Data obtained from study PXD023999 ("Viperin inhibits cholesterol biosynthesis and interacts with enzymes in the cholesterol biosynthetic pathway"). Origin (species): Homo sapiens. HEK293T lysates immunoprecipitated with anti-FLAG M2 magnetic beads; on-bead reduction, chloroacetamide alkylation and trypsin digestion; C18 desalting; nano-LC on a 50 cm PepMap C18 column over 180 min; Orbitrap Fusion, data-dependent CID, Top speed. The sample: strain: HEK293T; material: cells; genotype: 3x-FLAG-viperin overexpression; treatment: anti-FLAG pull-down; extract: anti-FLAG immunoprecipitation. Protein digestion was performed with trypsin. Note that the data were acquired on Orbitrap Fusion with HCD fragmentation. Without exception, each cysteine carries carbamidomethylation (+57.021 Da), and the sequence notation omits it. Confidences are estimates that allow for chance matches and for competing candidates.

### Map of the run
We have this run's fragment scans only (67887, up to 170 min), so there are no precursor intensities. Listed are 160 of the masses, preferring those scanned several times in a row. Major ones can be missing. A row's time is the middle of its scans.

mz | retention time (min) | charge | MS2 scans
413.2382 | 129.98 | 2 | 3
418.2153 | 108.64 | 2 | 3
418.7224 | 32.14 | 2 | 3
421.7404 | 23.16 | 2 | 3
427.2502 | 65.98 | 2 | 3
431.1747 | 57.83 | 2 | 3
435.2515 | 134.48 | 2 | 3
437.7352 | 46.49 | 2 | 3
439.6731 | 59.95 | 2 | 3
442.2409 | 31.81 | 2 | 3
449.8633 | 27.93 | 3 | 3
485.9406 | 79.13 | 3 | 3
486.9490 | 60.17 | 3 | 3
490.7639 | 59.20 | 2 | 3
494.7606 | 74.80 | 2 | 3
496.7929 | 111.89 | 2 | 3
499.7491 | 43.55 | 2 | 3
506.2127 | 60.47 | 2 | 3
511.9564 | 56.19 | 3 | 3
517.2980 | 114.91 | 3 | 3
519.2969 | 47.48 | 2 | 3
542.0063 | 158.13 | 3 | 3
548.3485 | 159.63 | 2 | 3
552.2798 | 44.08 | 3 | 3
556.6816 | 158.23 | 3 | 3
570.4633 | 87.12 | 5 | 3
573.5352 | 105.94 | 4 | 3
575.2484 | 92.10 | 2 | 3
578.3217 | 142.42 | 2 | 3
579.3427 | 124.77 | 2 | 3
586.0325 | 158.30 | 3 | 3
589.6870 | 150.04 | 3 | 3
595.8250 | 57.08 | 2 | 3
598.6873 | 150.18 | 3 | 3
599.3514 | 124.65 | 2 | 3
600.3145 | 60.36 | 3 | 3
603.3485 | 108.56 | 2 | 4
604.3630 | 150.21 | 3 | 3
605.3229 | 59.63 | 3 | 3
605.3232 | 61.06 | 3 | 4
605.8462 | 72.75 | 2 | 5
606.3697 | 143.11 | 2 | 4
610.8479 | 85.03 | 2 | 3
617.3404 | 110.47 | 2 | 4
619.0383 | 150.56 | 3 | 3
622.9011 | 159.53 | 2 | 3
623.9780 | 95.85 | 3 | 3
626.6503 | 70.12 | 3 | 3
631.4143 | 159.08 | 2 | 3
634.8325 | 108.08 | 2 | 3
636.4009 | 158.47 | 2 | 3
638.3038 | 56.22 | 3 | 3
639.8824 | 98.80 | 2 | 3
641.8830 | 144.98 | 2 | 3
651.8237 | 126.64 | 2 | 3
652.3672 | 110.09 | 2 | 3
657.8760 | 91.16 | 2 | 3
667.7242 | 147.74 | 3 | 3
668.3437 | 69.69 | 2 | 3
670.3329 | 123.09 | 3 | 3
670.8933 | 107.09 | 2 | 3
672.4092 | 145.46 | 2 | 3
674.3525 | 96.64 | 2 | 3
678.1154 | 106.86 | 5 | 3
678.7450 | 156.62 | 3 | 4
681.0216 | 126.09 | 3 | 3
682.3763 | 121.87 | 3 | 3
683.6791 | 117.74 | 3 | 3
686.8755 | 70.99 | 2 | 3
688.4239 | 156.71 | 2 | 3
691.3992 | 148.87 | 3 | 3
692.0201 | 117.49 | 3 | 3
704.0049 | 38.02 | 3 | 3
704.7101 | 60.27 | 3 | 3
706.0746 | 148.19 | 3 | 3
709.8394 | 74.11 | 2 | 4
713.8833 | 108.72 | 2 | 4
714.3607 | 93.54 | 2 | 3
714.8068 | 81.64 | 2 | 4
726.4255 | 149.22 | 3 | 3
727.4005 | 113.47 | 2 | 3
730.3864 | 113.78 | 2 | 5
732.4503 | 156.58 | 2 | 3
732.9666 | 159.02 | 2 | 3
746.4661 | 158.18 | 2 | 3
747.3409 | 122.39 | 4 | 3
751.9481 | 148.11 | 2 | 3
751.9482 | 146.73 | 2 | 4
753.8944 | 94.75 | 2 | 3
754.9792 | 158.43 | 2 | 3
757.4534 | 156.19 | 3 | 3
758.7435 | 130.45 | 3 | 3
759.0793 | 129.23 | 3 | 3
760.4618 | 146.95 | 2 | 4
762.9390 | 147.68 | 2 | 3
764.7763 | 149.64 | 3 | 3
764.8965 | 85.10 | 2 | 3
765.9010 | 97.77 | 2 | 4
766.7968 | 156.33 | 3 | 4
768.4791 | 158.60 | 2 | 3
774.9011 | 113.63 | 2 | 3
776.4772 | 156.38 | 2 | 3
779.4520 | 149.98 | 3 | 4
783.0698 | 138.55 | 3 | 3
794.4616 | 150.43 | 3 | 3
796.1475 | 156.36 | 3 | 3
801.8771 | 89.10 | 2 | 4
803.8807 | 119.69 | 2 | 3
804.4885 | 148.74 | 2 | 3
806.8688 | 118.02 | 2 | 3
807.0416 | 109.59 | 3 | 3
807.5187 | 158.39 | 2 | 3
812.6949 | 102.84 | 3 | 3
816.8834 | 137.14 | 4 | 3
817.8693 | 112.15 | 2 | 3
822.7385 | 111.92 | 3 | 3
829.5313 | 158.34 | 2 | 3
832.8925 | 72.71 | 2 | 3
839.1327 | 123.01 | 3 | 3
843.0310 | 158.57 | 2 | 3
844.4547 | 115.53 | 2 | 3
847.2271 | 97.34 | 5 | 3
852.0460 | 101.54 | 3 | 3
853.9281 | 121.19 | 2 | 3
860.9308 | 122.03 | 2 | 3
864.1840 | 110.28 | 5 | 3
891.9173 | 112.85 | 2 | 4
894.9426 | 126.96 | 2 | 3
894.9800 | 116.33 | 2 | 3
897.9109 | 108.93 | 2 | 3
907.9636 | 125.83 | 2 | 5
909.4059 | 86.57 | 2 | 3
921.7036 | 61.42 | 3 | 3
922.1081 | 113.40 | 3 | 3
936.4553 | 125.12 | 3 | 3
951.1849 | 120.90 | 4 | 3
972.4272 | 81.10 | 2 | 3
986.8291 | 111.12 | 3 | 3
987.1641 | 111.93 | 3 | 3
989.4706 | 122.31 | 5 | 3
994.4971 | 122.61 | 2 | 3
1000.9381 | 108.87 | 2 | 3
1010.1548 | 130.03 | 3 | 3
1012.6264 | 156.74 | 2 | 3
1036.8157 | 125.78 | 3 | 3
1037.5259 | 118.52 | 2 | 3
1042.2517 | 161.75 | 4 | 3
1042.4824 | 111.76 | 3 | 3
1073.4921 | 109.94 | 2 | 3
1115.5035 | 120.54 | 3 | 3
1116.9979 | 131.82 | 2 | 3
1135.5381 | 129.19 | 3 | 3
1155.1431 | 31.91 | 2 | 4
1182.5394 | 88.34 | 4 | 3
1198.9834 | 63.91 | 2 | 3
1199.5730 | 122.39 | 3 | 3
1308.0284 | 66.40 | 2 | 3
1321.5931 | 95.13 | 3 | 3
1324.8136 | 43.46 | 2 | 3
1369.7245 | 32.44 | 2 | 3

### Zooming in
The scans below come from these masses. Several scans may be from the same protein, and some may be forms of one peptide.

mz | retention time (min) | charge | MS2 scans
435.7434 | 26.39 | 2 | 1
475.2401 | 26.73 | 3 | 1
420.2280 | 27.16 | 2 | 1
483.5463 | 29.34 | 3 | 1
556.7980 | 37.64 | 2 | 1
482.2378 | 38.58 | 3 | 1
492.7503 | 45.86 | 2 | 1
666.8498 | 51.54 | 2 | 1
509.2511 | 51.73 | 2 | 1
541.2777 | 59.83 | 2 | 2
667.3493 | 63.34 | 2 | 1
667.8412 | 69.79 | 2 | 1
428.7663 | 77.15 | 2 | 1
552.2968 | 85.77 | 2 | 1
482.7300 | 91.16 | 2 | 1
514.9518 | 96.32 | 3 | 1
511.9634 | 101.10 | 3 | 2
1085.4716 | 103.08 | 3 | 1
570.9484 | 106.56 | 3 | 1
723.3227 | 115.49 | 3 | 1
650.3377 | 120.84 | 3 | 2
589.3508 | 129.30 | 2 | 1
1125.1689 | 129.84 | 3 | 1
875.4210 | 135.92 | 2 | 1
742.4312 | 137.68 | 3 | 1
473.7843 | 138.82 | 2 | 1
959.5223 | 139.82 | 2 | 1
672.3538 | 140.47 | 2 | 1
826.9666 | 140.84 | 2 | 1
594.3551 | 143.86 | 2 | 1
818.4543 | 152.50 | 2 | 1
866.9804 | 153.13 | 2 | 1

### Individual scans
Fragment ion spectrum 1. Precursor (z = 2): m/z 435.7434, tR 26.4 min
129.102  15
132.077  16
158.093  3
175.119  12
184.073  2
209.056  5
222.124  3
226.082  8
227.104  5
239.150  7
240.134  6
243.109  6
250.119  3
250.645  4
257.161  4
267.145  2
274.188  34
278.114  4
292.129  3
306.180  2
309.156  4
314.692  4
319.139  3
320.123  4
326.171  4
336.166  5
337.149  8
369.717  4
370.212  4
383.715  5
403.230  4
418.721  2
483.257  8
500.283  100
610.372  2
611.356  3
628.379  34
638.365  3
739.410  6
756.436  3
Candidate sequences:
1) NQKPEVR, 99%
From: Large ribosomal subunit protein eL24 (RPL24, P83731)
Fragment matches: y1-NH3 = 158.093, y1 = 175.119, b2-NH3 = 226.082, internal-PE = 227.104, b2 = 243.109, y4 2+ = 250.645, y2-NH3 = 257.161, y2 = 274.188, y5-NH3 2+ = 306.180, y5 2+ = 314.692, internal-PEV = 326.171, y6-H2O 2+ = 369.717, y6-NH3 2+ = 370.212, y3 = 403.230, y4-NH3 = 483.257, y4 = 500.283, y5-H2O = 610.372, y5-NH3 = 611.356, y5 = 628.379, y6-NH3 = 739.410, y6 = 756.436

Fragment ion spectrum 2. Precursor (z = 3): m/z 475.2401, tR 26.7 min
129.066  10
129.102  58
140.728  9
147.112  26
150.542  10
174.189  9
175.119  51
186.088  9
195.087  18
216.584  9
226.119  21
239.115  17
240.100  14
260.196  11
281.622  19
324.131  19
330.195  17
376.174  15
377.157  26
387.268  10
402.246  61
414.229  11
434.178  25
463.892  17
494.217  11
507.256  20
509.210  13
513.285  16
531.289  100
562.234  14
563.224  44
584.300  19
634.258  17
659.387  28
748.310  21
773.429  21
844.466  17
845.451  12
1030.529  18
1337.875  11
Candidate sequences:
1) QQHGEANKENIR, 99%
From: Pre-mRNA-splicing factor SPF27 (BCAS2, O75934)
Fragment matches: y1 = 175.119, internal-AN = 186.088, internal-HG = 195.087, b2-H2O = 239.115, b2-NH3 = 240.100, b5-H2O 2+ = 281.622, internal-HGE = 324.131, y5 2+ = 330.195, b3-H2O = 376.174, b3-NH3 = 377.157, y3 = 402.246, y7-NH3 2+ = 414.229, b4-NH3 = 434.178, y9-NH3 2+ = 507.256, y4-H2O = 513.285, y4 = 531.289, b5-H2O = 562.234, b5-NH3 = 563.224, y10 2+ = 584.300, b6-NH3 = 634.258, y5 = 659.387, b7-NH3 = 748.310, y6 = 773.429, y7 = 844.466, y9 = 1030.529

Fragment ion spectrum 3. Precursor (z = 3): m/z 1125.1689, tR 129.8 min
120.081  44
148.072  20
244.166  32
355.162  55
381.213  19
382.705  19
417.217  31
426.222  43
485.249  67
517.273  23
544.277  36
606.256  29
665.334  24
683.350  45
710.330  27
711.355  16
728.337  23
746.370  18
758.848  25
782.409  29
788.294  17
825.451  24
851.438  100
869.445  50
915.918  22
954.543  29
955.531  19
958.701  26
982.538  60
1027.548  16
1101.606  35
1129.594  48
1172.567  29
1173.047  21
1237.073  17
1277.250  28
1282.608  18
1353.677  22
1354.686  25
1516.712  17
Candidate sequences:
1) (ac)-MEPEQMLEGQTQVAENPHSEYGLTDNVER, 90%
From: Protein dpy-30 homolog (DPY30, Q9C005)
Fragment matches: y4 = 517.273, y12 2+ = 710.330, y13 2+ = 758.848, b6 = 788.294, y16 2+ = 915.918, y21 2+ = 1172.567, y22 2+ = 1237.073, y11 = 1282.608, y13 = 1516.712

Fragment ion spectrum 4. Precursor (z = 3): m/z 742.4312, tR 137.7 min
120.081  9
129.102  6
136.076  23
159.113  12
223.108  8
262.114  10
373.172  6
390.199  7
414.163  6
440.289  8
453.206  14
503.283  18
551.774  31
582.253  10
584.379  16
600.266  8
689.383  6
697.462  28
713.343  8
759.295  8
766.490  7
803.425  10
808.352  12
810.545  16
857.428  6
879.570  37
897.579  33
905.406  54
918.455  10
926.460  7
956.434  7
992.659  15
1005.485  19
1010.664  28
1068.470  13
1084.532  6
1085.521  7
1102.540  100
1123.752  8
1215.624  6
Candidate sequences:
1) KLSALALLSLLPSDNSVIQDK, 99%
From: Importin-11 (IPO11, Q9UI26)
Fragment matches: y1-H2O = 129.102, y3-NH3 = 373.172, y3 = 390.199, internal-PSDN = 414.163, b9-H2O 2+ = 440.289, y4 = 503.283, y10 2+ = 551.774, b6 = 584.379, internal-PSDNSV = 600.266, y6 = 689.383, b7 = 697.462, y7 = 803.425, b8 = 810.545, b9-H2O = 879.570, b9 = 897.579, y8 = 918.455, b10-H2O = 992.659, y9 = 1005.485, b10 = 1010.664, y10-H2O = 1084.532, y10-NH3 = 1085.521, y10 = 1102.540, b11 = 1123.752, y11 = 1215.624

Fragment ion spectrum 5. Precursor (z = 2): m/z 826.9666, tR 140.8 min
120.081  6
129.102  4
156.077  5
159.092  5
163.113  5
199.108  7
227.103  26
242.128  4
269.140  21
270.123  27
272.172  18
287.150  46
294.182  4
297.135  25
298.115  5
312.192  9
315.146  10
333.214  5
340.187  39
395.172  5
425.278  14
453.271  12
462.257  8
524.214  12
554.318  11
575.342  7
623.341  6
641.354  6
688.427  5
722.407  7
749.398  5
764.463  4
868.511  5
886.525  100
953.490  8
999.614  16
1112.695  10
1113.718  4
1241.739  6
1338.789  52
Candidate sequences:
1) QWPELIPTLIESVK, 99%
From: Importin-11 (IPO11, Q9UI26)
Fragment matches: y1-H2O = 129.102, imm. W = 159.092, internal-PT = 199.108, internal-PE = 227.103, a2 = 287.150, internal-IPT-H2O = 294.182, b2-H2O = 297.135, internal-IPT = 312.192, b2 = 315.146, y3 = 333.214, internal-PEL = 340.187, b3-NH3 = 395.172, internal-LIPT = 425.278, internal-PELI = 453.271, y4 = 462.257, b4-NH3 = 524.214, internal-PTLIE = 554.318, y5 = 575.342, internal-PTLIES = 641.354, y6 = 688.427, b6-H2O = 749.398, y8-H2O = 868.511, y8 = 886.525, y9 = 999.614, y10 = 1112.695, y11 = 1241.739, y12 = 1338.789

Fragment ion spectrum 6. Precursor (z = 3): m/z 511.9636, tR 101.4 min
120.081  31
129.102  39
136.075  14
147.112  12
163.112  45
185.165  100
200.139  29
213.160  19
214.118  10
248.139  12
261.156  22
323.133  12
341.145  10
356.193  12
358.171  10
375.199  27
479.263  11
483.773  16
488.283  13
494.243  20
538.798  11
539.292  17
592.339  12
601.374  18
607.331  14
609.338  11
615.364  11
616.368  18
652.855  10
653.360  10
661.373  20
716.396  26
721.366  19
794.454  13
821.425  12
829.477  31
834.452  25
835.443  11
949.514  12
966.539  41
Candidate sequences:
1) LVNLQHLDLLNNK, 99%
From: Leucine-rich repeat-containing protein 59 (LRRC59, Q96AG4)
Fragment matches: y1-H2O = 129.102, y1 = 147.112, a2 = 185.165, b2 = 213.160, internal-VN = 214.118, y2 = 261.156, internal-NLQ = 356.193, y3-NH3 = 358.171, y3 = 375.199, internal-HLDL = 479.263, y8 2+ = 483.773, y4 = 488.283, y9-H2O 2+ = 538.798, y9-NH3 2+ = 539.292, y5 = 601.374, y11-NH3 2+ = 652.855, y11-NH3 2+ 13C = 653.360, y11 2+ = 661.373, y6 = 716.396, y7 = 829.477, y8-NH3 = 949.514, y8 = 966.539

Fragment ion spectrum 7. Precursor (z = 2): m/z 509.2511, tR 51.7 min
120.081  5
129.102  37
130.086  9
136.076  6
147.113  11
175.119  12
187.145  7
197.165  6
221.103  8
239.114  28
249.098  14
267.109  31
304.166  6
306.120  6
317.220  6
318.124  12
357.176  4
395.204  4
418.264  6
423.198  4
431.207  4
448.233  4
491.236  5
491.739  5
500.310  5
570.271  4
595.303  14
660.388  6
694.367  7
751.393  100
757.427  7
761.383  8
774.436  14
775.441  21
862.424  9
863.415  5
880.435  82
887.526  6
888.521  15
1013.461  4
Candidate sequences:
1) HEGVFICR, 99%
From: rRNA 2'-O-methyltransferase fibrillarin (FBL, P22087)
Fragment matches: imm. F = 120.081, y1 = 175.119, a2 = 239.114, b2-H2O = 249.098, b2 = 267.109, internal-GVF = 304.166, b3-H2O = 306.120, y2-NH3 = 318.124, a4 = 395.204, b4 = 423.198, y3-NH3 = 431.207, y3 = 448.233, b5 = 570.271, y4 = 595.303, y5 = 694.367, y6 = 751.393, y7-H2O = 862.424, y7-NH3 = 863.415, y7 = 880.435
Likely interfering peptide: KINELTGIK (2+), giving y1 = 147.113, y3 = 317.220, y4 = 418.264, y6 = 660.388, y7 = 774.436, y8 = 887.526

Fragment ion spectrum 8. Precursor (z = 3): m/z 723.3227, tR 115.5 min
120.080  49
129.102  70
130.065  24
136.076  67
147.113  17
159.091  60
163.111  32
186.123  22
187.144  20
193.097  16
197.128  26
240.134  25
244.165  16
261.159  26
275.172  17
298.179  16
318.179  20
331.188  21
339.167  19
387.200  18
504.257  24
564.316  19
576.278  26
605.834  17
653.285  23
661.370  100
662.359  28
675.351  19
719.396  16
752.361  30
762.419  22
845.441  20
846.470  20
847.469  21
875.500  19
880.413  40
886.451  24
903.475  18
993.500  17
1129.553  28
Candidate sequences: no peptide assigned

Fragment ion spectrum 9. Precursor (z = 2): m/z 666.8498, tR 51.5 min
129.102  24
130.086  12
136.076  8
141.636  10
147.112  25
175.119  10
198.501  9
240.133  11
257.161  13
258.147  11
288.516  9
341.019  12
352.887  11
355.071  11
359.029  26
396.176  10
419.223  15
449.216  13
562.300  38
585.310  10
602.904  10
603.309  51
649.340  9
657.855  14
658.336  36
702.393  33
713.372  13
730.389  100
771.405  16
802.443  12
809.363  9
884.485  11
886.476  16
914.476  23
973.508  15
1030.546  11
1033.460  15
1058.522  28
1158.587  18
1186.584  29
Candidate sequences:
1) RYELPAPSSGQK, 99%
From: Pre-mRNA-splicing factor SPF27 (BCAS2, O75934)
Fragment matches: y1-H2O = 129.102, y1-NH3 = 130.086, imm. Y = 136.076, y1 = 147.112, y2-H2O = 257.161, y2-NH3 = 258.147, y4 = 419.223, b3 = 449.216, b4 = 562.300, y6 = 603.309, precursor-H2O 2+ = 657.855, precursor-NH3 2+ = 658.336, a6 = 702.393, b6-NH3 = 713.372, b6 = 730.389, y8 = 771.405, y9 = 884.485, a8 = 886.476, b8 = 914.476, b10 = 1058.522, y11-H2O = 1158.587, b11 = 1186.584

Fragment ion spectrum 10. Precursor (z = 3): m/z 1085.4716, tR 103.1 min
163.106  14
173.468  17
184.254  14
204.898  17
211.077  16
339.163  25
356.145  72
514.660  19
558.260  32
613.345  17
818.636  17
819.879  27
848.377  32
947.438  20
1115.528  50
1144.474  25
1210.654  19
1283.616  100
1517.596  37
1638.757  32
Candidate sequences:
1) ELDEHELDYDEEVPEEPAPAVQEDEAEK, 90%
From: Zinc finger CCCH domain-containing protein 18 (ZC3H18, Q86VM9)
Fragment matches: internal-PEE = 356.145, y10 2+ = 558.260, y15 2+ = 819.879, y7 = 848.377, y8 = 947.438, y10 = 1115.528, b9 = 1144.474, y12 = 1283.616, b12 = 1517.596, y15 = 1638.757

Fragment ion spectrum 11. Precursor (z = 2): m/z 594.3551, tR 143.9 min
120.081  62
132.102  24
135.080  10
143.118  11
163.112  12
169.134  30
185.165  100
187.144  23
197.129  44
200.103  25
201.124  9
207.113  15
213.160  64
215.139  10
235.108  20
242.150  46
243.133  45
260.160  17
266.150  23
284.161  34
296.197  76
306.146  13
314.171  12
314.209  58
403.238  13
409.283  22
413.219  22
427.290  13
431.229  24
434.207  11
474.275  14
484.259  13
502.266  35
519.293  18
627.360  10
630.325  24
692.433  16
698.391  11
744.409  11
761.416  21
Candidate sequences:
1) LVTLPVSFAQL, 99%
From: Leucine-rich repeat-containing protein 59 (LRRC59, Q96AG4)
Fragment matches: imm. F = 120.081, y1 = 132.102, internal-PV-CO = 169.134, a2 = 185.165, internal-TL-CO = 187.144, internal-PV = 197.129, internal-AQ = 200.103, internal-VT = 201.124, internal-SF-CO = 207.113, b2 = 213.160, internal-TL = 215.139, internal-SF = 235.108, y2-H2O = 242.150, y2-NH3 = 243.133, y2 = 260.160, internal-PVS-H2O = 266.150, internal-PVS = 284.161, b3-H2O = 296.197, internal-SFA = 306.146, y3-NH3 = 314.171, b3 = 314.209, b4-H2O = 409.283, b4 = 427.290, internal-PVSF = 431.229, internal-SFAQ = 434.207, internal-PVSFA = 502.266, internal-PVSFAQ = 630.325, b7-H2O = 692.433, y7 = 761.416

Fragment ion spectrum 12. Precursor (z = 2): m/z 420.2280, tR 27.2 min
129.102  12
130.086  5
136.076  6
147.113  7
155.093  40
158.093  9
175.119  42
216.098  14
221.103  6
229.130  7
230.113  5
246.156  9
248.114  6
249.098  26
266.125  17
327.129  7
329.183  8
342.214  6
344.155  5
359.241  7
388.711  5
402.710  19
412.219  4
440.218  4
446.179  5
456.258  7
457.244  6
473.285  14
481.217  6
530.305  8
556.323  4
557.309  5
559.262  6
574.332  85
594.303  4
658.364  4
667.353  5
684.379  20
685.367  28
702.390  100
Candidate sequences:
1) HQTNLAR, 99%
From: Splicing factor 3A subunit 2 (SF3A2, Q15428)
Fragment matches: y1-NH3 = 158.093, y1 = 175.119, internal-TN = 216.098, y2-NH3 = 229.130, internal-QT = 230.113, y2 = 246.156, b2-H2O = 248.114, b2-NH3 = 249.098, b2 = 266.125, internal-TNL = 329.183, y3-NH3 = 342.214, internal-QTN = 344.155, y3 = 359.241, y4-NH3 = 456.258, internal-QTNL = 457.244, y4 = 473.285, b4 = 481.217, y5-H2O = 556.323, y5-NH3 = 557.309, y5 = 574.332, b5 = 594.303, y6-H2O = 684.379, y6-NH3 = 685.367, y6 = 702.390

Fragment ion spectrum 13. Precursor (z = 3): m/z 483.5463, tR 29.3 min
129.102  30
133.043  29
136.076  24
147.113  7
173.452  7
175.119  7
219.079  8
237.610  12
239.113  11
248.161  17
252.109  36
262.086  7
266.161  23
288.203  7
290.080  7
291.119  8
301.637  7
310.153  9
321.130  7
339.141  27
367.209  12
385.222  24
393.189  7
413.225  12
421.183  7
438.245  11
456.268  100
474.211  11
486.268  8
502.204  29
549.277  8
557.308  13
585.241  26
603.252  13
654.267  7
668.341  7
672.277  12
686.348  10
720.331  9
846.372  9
Candidate sequences:
1) HNSYTCEATHKT, 99%
Fragment matches: imm. C(cam) = 133.043, imm. Y = 136.076, internal-TH = 239.113, y2 = 248.161, b2 = 252.109, internal-TC = 262.086, internal-HK = 266.161, internal-CE = 290.080, internal-ATH = 310.153, b3-H2O = 321.130, b3 = 339.141, y3-H2O = 367.209, y3 = 385.222, internal-ATHK = 438.245, y8 2+ = 474.211, y4 = 486.268, b4 = 502.204, y5 = 557.308, b5-H2O = 585.241, b5 = 603.252, y6-H2O = 668.341, y6 = 686.348, y7 = 846.372

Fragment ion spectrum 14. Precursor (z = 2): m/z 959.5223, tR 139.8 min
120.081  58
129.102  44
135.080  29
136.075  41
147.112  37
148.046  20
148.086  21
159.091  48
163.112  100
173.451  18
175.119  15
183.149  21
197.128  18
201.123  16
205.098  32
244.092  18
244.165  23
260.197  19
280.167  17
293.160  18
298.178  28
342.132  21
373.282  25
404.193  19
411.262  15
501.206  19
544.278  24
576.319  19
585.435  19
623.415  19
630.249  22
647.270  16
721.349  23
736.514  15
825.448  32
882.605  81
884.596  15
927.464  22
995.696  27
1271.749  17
Candidate sequences:
1) FGAQNEEM(ox)LPSILVLLK, 99%
From: Coatomer subunit gamma-1 (COPG1, Q9Y678)
Fragment matches: imm. F = 120.081, y1-H2O = 129.102, y1 = 147.112, b2 = 205.098, y2 = 260.197, internal-LPS-H2O = 280.167, internal-LPS = 298.178, y3 = 373.282, b4 = 404.193, internal-LPSI = 411.262, b5-NH3 = 501.206, y5 = 585.435, internal-PSILVL = 623.415, b6-NH3 = 630.249, b6 = 647.270, y8 = 882.605, y9 = 995.696, y11 = 1271.749

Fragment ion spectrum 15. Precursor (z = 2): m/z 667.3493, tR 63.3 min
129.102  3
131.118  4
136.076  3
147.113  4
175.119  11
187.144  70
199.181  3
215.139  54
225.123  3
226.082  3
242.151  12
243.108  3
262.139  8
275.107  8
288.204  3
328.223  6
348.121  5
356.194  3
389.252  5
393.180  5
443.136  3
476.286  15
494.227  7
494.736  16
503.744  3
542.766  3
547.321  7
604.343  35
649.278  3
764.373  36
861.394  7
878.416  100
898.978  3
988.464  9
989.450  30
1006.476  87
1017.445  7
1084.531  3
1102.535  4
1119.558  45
Candidate sequences:
1) TLIQNCGASTIR, 99%
From: T-complex protein 1 subunit gamma (CCT3, P49368)
Fragment matches: y1 = 175.119, a2 = 187.144, b2 = 215.139, internal-IQ = 242.151, internal-QN = 243.108, y2 = 288.204, b3 = 328.223, internal-IQN = 356.194, y3 = 389.252, y4 = 476.286, y9-H2O 2+ = 494.736, y9 2+ = 503.744, y5 = 547.321, y6 = 604.343, y7 = 764.373, y8-NH3 = 861.394, y8 = 878.416, y9-H2O = 988.464, y9-NH3 = 989.450, y9 = 1006.476, y10-NH3 = 1102.535, y10 = 1119.558

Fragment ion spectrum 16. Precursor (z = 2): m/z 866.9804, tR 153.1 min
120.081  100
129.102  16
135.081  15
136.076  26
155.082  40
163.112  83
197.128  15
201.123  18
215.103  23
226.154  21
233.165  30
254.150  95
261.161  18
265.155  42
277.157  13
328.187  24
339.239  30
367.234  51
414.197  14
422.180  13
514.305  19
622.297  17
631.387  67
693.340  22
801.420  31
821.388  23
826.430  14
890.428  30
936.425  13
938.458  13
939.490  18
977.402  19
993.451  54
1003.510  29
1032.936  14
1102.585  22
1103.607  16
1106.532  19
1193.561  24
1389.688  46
Candidate sequences:
1) YIDQGIAELVPGVLFV, 85%
From: RuvB-like 1 (RUVBL1, Q9Y265)
Fragment matches: imm. F = 120.081, imm. Y = 136.076, internal-VPG = 254.150, y2 = 265.155, b2 = 277.157, internal-LVPG = 367.234, internal-IDQG = 414.197, internal-PGVLF = 514.305, y6 = 631.387, b8 = 890.428, b9 = 1003.510, b10 = 1102.585

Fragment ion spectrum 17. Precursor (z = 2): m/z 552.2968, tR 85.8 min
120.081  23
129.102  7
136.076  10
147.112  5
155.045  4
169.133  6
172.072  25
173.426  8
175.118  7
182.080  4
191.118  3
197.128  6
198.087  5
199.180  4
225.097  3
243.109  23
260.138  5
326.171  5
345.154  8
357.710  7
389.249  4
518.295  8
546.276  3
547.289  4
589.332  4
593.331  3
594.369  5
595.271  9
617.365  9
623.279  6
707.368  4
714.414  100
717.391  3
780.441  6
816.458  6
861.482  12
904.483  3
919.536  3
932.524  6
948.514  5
Candidate sequences:
1) GNAFPVEITR, 99%
From: DNA polymerase epsilon catalytic subunit A (POLE, Q07864)
Fragment matches: imm. F = 120.081, b2-NH3 = 155.045, internal-PV-CO = 169.133, b2 = 172.072, y1 = 175.118, internal-PV = 197.128, b3-H2O = 225.097, b3 = 243.109, internal-PVE = 326.171, y6 2+ = 357.710, y3 = 389.249, y4 = 518.295, y5 = 617.365, y6 = 714.414, y7 = 861.482, y8 = 932.524

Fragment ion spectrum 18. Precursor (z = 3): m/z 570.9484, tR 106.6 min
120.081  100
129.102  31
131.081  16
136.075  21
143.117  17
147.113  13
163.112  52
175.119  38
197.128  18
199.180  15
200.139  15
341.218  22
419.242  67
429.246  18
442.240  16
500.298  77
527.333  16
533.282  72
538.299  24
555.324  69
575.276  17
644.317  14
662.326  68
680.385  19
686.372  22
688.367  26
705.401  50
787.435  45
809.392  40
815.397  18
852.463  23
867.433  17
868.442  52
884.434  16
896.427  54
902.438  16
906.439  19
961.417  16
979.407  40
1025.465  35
Candidate sequences:
1) KAQNIMESFENPFR, 99%
From: Exosome complex component 10 (EXOSC10, Q01780)
Fragment matches: imm. F = 120.081, y1 = 175.119, b2 = 200.139, y3 = 419.242, b4 = 442.240, a5 = 527.333, y4 = 533.282, b5-NH3 = 538.299, b5 = 555.324, y5-H2O = 644.317, y5 = 662.326, b6 = 686.372, y6 = 809.392, b7 = 815.397, b8-H2O = 884.434, y7 = 896.427, b8 = 902.438, y8 = 1025.465

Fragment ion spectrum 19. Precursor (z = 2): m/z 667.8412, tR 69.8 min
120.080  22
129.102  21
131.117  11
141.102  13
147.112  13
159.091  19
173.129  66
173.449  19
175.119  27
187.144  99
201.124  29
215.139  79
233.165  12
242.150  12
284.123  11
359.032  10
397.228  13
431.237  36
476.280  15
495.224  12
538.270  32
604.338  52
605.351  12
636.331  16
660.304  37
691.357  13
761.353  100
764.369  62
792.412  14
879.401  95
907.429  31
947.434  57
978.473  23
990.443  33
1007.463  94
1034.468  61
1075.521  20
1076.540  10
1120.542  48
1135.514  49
Relative to scan 15, the neutral mass is about 0.98 Da heavier. Recurring here: scan 15's b2, y1, y4, y6 and y7. Moved by the same mass: that scan's y8 to 879.401, y9 to 1007.463, y10 to 1120.542.
Candidate sequences:
1) TLIQN(deam)CGASTIR, 99%
From: T-complex protein 1 subunit gamma (CCT3, P49368)
Fragment matches: y1 = 175.119, a2 = 187.144, b2 = 215.139, internal-IQ = 242.150, y4 = 476.280, y9-H2O 2+ = 495.224, y6 = 604.338, y7 = 764.369, y8 = 879.401, y9-NH3 = 990.443, y9 = 1007.463, y10 = 1120.542

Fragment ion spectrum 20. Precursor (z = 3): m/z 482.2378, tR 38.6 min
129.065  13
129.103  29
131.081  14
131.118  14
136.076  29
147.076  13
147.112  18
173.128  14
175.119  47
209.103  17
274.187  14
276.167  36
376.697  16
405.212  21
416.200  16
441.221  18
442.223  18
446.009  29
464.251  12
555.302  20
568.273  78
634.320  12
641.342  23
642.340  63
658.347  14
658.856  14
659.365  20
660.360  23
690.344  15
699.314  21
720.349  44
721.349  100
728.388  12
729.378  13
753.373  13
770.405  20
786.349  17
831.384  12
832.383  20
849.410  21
Candidate sequences:
1) KRPYNSMYETR, 99%
From: Pre-mRNA-splicing factor SLU7 (SLU7, O95391)
Fragment matches: imm. Y = 136.076, y1 = 175.119, y2 = 276.167, y3 = 405.212, y4 = 568.273, b5-NH3 = 642.340, b5 = 659.365, y5 = 699.314, b6-H2O = 728.388, y6 = 786.349

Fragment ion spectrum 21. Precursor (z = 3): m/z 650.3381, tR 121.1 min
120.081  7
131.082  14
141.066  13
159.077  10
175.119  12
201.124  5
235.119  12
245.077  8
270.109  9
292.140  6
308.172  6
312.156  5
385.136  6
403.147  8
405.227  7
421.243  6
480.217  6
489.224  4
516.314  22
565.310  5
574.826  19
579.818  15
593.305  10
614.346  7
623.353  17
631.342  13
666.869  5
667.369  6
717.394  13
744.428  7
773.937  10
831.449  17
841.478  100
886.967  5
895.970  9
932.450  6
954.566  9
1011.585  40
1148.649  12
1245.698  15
Candidate sequences:
1) GTEDITSPHGIPLDLLDR, 99%
From: RuvB-like 1 (RUVBL1, Q9Y265)
Fragment matches: a2 = 131.082, b2-H2O = 141.066, b2 = 159.077, y1 = 175.119, internal-PH = 235.119, internal-ED = 245.077, b3-H2O = 270.109, internal-PHG = 292.140, internal-HGI = 308.172, b4-H2O = 385.136, b4 = 403.147, internal-PHGI = 405.227, y7 2+ = 421.243, b10-H2O 2+ = 489.224, y4 = 516.314, y10 2+ = 574.826, y11-H2O 2+ = 614.346, y11 2+ = 623.353, y5 = 631.342, y12 2+ = 666.869, internal-PLDLLD = 667.369, y13 2+ = 717.394, y6 = 744.428, y14 2+ = 773.937, y15 2+ = 831.449, y7 = 841.478, y16-H2O 2+ = 886.967, y16 2+ = 895.970, y8 = 954.566, y9 = 1011.585, y10 = 1148.649, y11 = 1245.698

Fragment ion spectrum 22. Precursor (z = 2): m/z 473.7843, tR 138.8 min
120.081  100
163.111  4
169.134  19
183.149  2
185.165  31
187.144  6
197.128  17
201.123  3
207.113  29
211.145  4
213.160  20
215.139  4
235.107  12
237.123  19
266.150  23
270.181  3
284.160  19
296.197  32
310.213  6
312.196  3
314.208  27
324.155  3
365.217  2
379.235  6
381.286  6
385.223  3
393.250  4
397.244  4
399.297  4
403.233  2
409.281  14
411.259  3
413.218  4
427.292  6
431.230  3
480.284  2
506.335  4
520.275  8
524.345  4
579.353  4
Against scan 11, this peptide measures about 241.14 Da lighter. Recurring here: that scan's b2, b3 and b4. Shifted by that mass: that scan's y7 to 520.275 (y5 here).
Candidate sequences:
1) LVTLPVSFA, 99%
From: Leucine-rich repeat-containing protein 59 (LRRC59, Q96AG4)
Fragment matches: imm. F = 120.081, internal-PV-CO = 169.134, internal-LP-CO = 183.149, a2 = 185.165, internal-TL-CO = 187.144, internal-PV = 197.128, internal-VT = 201.123, internal-SF-CO = 207.113, internal-LP = 211.145, b2 = 213.160, internal-TL = 215.139, internal-SF = 235.107, y2 = 237.123, internal-PVS-H2O = 266.150, internal-PVS = 284.160, b3-H2O = 296.197, internal-LPV = 310.213, b3 = 314.208, y3 = 324.155, internal-LPVS = 397.244, a4 = 399.297, b4-H2O = 409.281, internal-VTLP = 411.259, b4 = 427.292, internal-PVSF = 431.230, b5-H2O = 506.335, y5 = 520.275, b5 = 524.345

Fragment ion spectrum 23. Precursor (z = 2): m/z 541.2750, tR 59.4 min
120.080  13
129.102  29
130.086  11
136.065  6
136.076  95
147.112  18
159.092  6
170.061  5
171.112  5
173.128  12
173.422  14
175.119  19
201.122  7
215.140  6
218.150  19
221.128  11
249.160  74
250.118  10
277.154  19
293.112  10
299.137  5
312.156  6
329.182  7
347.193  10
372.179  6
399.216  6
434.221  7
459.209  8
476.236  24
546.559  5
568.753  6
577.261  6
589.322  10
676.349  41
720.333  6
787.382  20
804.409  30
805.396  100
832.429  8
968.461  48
Candidate sequences:
1) IYESIEEAK, 99%
From: Rho-associated protein kinase 2 (ROCK2, O75116)
Fragment matches: y1-H2O = 129.102, y1-NH3 = 130.086, imm. Y = 136.076, y1 = 147.112, y2-NH3 = 201.122, y2 = 218.150, a2 = 249.160, b2 = 277.154, internal-YE = 293.112, y3-H2O = 329.182, y3 = 347.193, internal-IEE = 372.179, y4-NH3 = 459.209, y4 = 476.236, y5 = 589.322, y6 = 676.349, y7-H2O = 787.382, y7 = 805.396, y8 = 968.461

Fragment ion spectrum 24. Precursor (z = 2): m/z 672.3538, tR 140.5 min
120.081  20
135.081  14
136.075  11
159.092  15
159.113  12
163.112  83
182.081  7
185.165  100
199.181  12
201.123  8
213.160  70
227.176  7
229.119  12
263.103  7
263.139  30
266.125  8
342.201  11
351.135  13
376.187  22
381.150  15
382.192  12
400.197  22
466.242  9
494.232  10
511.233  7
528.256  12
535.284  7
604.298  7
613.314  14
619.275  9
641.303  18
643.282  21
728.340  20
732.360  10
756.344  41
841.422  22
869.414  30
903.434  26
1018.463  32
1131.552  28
Candidate sequences:
1) VLLDFLDQHPF, 99%
From: Importin-11 (IPO11, Q9UI26)
Fragment matches: imm. F = 120.081, a2 = 185.165, internal-LL-CO = 199.181, internal-LD-CO = 201.123, b2 = 213.160, internal-LL = 227.176, internal-LD = 229.119, internal-DF = 263.103, y2 = 263.139, internal-QH = 266.125, internal-LLD = 342.201, internal-LDF = 376.187, internal-DQH = 381.150, y3 = 400.197, internal-LDQH = 494.232, y4-NH3 = 511.233, y4 = 528.256, y5 = 643.282, y7 = 903.434, y8 = 1018.463, y9 = 1131.552

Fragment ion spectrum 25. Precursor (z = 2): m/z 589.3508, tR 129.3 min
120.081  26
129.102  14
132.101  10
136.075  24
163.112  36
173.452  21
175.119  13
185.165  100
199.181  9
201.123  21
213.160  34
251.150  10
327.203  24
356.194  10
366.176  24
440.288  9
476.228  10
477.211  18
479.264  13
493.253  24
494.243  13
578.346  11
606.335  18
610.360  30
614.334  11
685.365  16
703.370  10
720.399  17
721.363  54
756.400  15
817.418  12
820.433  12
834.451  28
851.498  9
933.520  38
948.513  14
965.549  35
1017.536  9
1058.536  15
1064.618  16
Against scan 6, this peptide measures about 356.18 Da lighter. The peaks in common include scan 6's b2. Shifted by that mass: scan 6's y4 to 132.101 (y1 here), y8 to 610.360 (y5 here).
Candidate sequences:
1) LVNLQHLDLL, 99%
From: Leucine-rich repeat-containing protein 59 (LRRC59, Q96AG4)
Fragment matches: y1 = 132.101, a2 = 185.165, b2 = 213.160, internal-HL = 251.150, b3 = 327.203, internal-NLQ = 356.194, internal-HLD = 366.176, b4 = 440.288, internal-HLDL = 479.264, internal-NLQH = 493.253, y5 = 610.360, y6-H2O = 720.399, y7 = 851.498, b8 = 933.520, y8-NH3 = 948.513, y8 = 965.549, y9 = 1064.618

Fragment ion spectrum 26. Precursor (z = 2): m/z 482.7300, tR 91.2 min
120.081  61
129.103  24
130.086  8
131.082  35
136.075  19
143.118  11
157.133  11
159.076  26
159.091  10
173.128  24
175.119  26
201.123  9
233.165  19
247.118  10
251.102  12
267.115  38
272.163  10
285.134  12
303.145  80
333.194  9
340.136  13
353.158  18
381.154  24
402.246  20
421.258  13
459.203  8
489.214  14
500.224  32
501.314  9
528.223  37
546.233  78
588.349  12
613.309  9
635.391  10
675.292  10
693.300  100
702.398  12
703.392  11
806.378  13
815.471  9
Candidate sequences:
1) GTLCAEGTR, 95%
From: von Willebrand factor (VWF, P04275)
Fragment matches: a2 = 131.082, b2 = 159.076, y1 = 175.119, b3 = 272.163, y3 = 333.194, y6-H2O = 675.292, y6 = 693.300, y7 = 806.378

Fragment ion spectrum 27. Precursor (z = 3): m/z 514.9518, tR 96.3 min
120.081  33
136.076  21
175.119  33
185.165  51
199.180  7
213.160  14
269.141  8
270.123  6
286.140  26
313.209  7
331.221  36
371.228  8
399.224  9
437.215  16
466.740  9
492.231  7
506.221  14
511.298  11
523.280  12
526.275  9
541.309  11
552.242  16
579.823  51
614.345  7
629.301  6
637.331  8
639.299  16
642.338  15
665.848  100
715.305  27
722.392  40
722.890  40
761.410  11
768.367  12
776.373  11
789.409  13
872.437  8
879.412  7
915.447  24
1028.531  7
Candidate sequences:
1) VLGDLIFNQPDRR, 99%
From: Dephospho-CoA kinase domain-containing protein (DCAKD, Q8WVC6)
Fragment matches: imm. F = 120.081, y1 = 175.119, a2 = 185.165, b2 = 213.160, internal-LGD = 286.140, y2-H2O = 313.209, y2 = 331.221, internal-LGDL = 399.224, y7 2+ = 466.740, y8 2+ = 523.280, y4-NH3 = 526.275, y9 2+ = 579.823, y10 2+ = 637.331, y11 2+ = 665.848, y12 2+ = 722.392, y12 2+ 13C = 722.890, y7-NH3 = 915.447, y8-NH3 = 1028.531

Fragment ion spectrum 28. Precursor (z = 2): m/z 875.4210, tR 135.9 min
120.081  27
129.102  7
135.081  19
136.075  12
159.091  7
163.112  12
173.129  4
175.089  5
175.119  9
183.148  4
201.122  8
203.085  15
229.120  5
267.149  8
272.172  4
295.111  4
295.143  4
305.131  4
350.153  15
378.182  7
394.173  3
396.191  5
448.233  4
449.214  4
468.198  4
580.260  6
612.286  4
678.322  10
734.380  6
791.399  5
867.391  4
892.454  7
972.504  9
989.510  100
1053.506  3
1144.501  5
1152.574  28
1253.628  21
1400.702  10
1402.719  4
Candidate sequences:
1) MAFFTYPTLTEICR, 99%
From: Importin-11 (IPO11, Q9UI26)
Fragment matches: imm. F = 120.081, imm. Y = 136.075, a2 = 175.089, y1 = 175.119, b2 = 203.085, internal-FF-CO = 267.149, internal-FF = 295.143, b3 = 350.153, internal-FFT-H2O = 378.182, internal-FFT = 396.191, y3 = 448.233, b5-H2O = 580.260, y5 = 678.322, y6 = 791.399, y7 = 892.454, y8 = 989.510, y9 = 1152.574, y10 = 1253.628, y11 = 1400.702

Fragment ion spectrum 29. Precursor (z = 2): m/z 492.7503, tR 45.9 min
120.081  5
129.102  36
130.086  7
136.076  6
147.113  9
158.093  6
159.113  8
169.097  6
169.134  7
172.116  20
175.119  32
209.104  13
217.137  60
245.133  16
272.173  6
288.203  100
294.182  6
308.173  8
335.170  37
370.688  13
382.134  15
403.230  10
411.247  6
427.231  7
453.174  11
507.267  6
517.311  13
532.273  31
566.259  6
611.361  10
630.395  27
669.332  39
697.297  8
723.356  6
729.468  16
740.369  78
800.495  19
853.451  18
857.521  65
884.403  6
Candidate sequences:
1) MLAHEDLR, 99%
From: ADP-ribosylation factor-like protein 5B (ARL5B, Q96KC2) (or a close relative)
Fragment matches: y1-NH3 = 158.093, y1 = 175.119, internal-AH = 209.104, a2 = 217.137, b2 = 245.133, y2 = 288.203, y5 2+ = 335.170, y6 2+ = 370.688, internal-HED = 382.134, y3 = 403.230, y7 2+ = 427.231, internal-AHED = 453.174, y4 = 532.273, y5 = 669.332, b6 = 697.297, y6 = 740.369, y7 = 853.451

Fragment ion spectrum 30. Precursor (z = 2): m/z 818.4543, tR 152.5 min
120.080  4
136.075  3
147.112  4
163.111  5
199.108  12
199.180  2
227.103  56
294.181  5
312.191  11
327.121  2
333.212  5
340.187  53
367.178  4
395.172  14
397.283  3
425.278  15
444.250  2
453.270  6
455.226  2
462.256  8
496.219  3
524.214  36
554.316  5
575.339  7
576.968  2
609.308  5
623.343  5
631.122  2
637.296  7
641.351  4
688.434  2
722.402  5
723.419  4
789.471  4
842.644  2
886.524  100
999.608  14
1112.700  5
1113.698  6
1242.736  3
Relative to scan 5, this peptide measures about 17.02 Da lighter. Shared peaks include scan 5's y3, y4, y5, y8, y9 and y10.
Candidate sequences:
1) (pyro)-QWPELIPTLIESVK, 99%
From: Importin-11 (IPO11, Q9UI26)
Fragment matches: y1 = 147.112, internal-PT = 199.108, internal-PE = 227.103, internal-IPT-H2O = 294.181, internal-IPT = 312.191, y3 = 333.212, internal-PEL = 340.187, a3 = 367.178, b3 = 395.172, internal-LIPT = 425.278, y4-H2O = 444.250, internal-PELI = 453.270, y4 = 462.256, a4 = 496.219, b4 = 524.214, internal-PTLIE = 554.316, y5 = 575.339, a5 = 609.308, b5 = 637.296, internal-PTLIES = 641.351, y7 = 789.471, y8 = 886.524, y9 = 999.608, y10 = 1112.700, y10 13C = 1113.698

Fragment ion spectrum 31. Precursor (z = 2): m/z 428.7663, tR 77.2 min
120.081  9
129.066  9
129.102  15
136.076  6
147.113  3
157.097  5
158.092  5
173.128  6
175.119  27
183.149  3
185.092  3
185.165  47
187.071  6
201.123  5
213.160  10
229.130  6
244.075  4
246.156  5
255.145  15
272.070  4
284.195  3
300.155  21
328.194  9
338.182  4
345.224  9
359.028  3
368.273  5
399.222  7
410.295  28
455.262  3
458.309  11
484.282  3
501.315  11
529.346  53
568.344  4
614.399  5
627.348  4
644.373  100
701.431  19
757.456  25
Candidate sequences:
1) VLDALVAR, 99%
From: Trafficking protein particle complex subunit 5 (TRAPPC5, Q8IUR0)
Fragment matches: y1-NH3 = 158.092, y1 = 175.119, a2 = 185.165, internal-DA = 187.071, b2 = 213.160, y2-NH3 = 229.130, y2 = 246.156, internal-ALV = 284.195, internal-LDA = 300.155, y3-NH3 = 328.194, y3 = 345.224, b4 = 399.222, y4 = 458.309, y5 = 529.346, y6-NH3 = 627.348, y6 = 644.373, y7 = 757.456

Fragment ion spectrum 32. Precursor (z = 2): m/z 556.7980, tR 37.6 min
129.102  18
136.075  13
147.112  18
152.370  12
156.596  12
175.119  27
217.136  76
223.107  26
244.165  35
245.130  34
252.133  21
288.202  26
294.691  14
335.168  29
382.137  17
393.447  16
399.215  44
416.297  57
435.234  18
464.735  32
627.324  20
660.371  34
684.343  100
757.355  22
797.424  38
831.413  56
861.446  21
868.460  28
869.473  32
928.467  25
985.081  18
Against scan 29, this peptide measures about 128.10 Da heavier. Shared peaks include that scan's b2. Shifted by that mass, divided by the ion's charge: scan 29's y2 to 416.297 (y3 here), y4 to 660.371 (y5 here), y5 to 797.424 (y6 here), y5 2+ to 399.215 (y6 2+ here), y6 to 868.460 (y7 here).
Candidate sequences:
1) MLAHEDLRK, 99%
From: ADP-ribosylation factor-like protein 5B (ARL5B, Q96KC2) (or a close relative)
Fragment matches: y1-H2O = 129.102, y1 = 147.112, a2 = 217.136, b2 = 245.130, internal-HED = 382.137, y6 2+ = 399.215, y3 = 416.297, y5 = 660.371, y6 = 797.424, y7 = 868.460

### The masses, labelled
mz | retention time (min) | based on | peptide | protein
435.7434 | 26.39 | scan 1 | NQKPEVR | RPL24
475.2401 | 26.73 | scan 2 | QQHGEANKENIR | BCAS2
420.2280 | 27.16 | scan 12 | HQTNLAR | SF3A2
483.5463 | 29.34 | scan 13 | HNSYTCEATHKT | -
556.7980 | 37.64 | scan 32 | MLAHEDLRK | ARL5B (or a close relative)
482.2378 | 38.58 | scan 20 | KRPYNSMYETR | SLU7
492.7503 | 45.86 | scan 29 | MLAHEDLR | ARL5B (or a close relative)
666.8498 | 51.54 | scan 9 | RYELPAPSSGQK | BCAS2
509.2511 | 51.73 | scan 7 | HEGVFICR | FBL
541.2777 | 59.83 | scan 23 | IYESIEEAK | ROCK2
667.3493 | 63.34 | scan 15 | TLIQNCGASTIR | CCT3
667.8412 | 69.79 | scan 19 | TLIQN(deam)CGASTIR | CCT3
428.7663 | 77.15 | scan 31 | VLDALVAR | TRAPPC5
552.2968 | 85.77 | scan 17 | GNAFPVEITR | POLE
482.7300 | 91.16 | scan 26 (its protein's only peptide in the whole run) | GTLCAEGTR | VWF (rests on one peptide)
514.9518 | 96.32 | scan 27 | VLGDLIFNQPDRR | DCAKD
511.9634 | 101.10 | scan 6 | LVNLQHLDLLNNK | LRRC59
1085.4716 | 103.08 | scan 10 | ELDEHELDYDEEVPEEPAPAVQEDEAEK | ZC3H18
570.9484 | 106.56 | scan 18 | KAQNIMESFENPFR | EXOSC10
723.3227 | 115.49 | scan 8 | no label | -
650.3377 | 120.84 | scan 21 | GTEDITSPHGIPLDLLDR | RUVBL1
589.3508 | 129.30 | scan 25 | LVNLQHLDLL | LRRC59
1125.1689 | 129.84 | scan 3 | (ac)-MEPEQMLEGQTQVAENPHSEYGLTDNVER | DPY30
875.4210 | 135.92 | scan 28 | MAFFTYPTLTEICR | IPO11
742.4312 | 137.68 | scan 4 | KLSALALLSLLPSDNSVIQDK | IPO11
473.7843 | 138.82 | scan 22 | LVTLPVSFA | LRRC59
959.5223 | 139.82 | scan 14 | FGAQNEEM(ox)LPSILVLLK | COPG1
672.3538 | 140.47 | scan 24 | VLLDFLDQHPF | IPO11
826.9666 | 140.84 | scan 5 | QWPELIPTLIESVK | IPO11
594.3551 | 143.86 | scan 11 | LVTLPVSFAQL | LRRC59
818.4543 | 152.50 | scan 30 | (pyro)-QWPELIPTLIESVK | IPO11
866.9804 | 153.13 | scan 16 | YIDQGIAELVPGVLFV | RUVBL1

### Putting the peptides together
- Scans 2 and 9: 2 peptides of Pre-mRNA-splicing factor SPF27 (BCAS2, O75934). These scans cover residues 86-97 and 211-222 of its 225 residues.
- Scans 4, 5, 24, 28 and 30: 4 peptides of Importin-11 (IPO11, Q9UI26). These scans cover residues 124-137, 276-286, 354-367 and 846-866 of its 975 residues.
- Scans 6, 11, 22 and 25: 4 peptides of Leucine-rich repeat-containing protein 59 (LRRC59, Q96AG4). These scans cover residues 84-107 of its 307 residues.
- Scans 16 and 21: 2 peptides of RuvB-like 1 (RUVBL1, Q9Y265). These scans cover residues 286-301 and 340-357 of its 456 residues.
- Scans 29 and 32: 2 peptides of ADP-ribosylation factor-like protein 5B (ARL5B, Q96KC2). These scans cover residues 109-117 of its 179 residues. Each could also come from a close relative.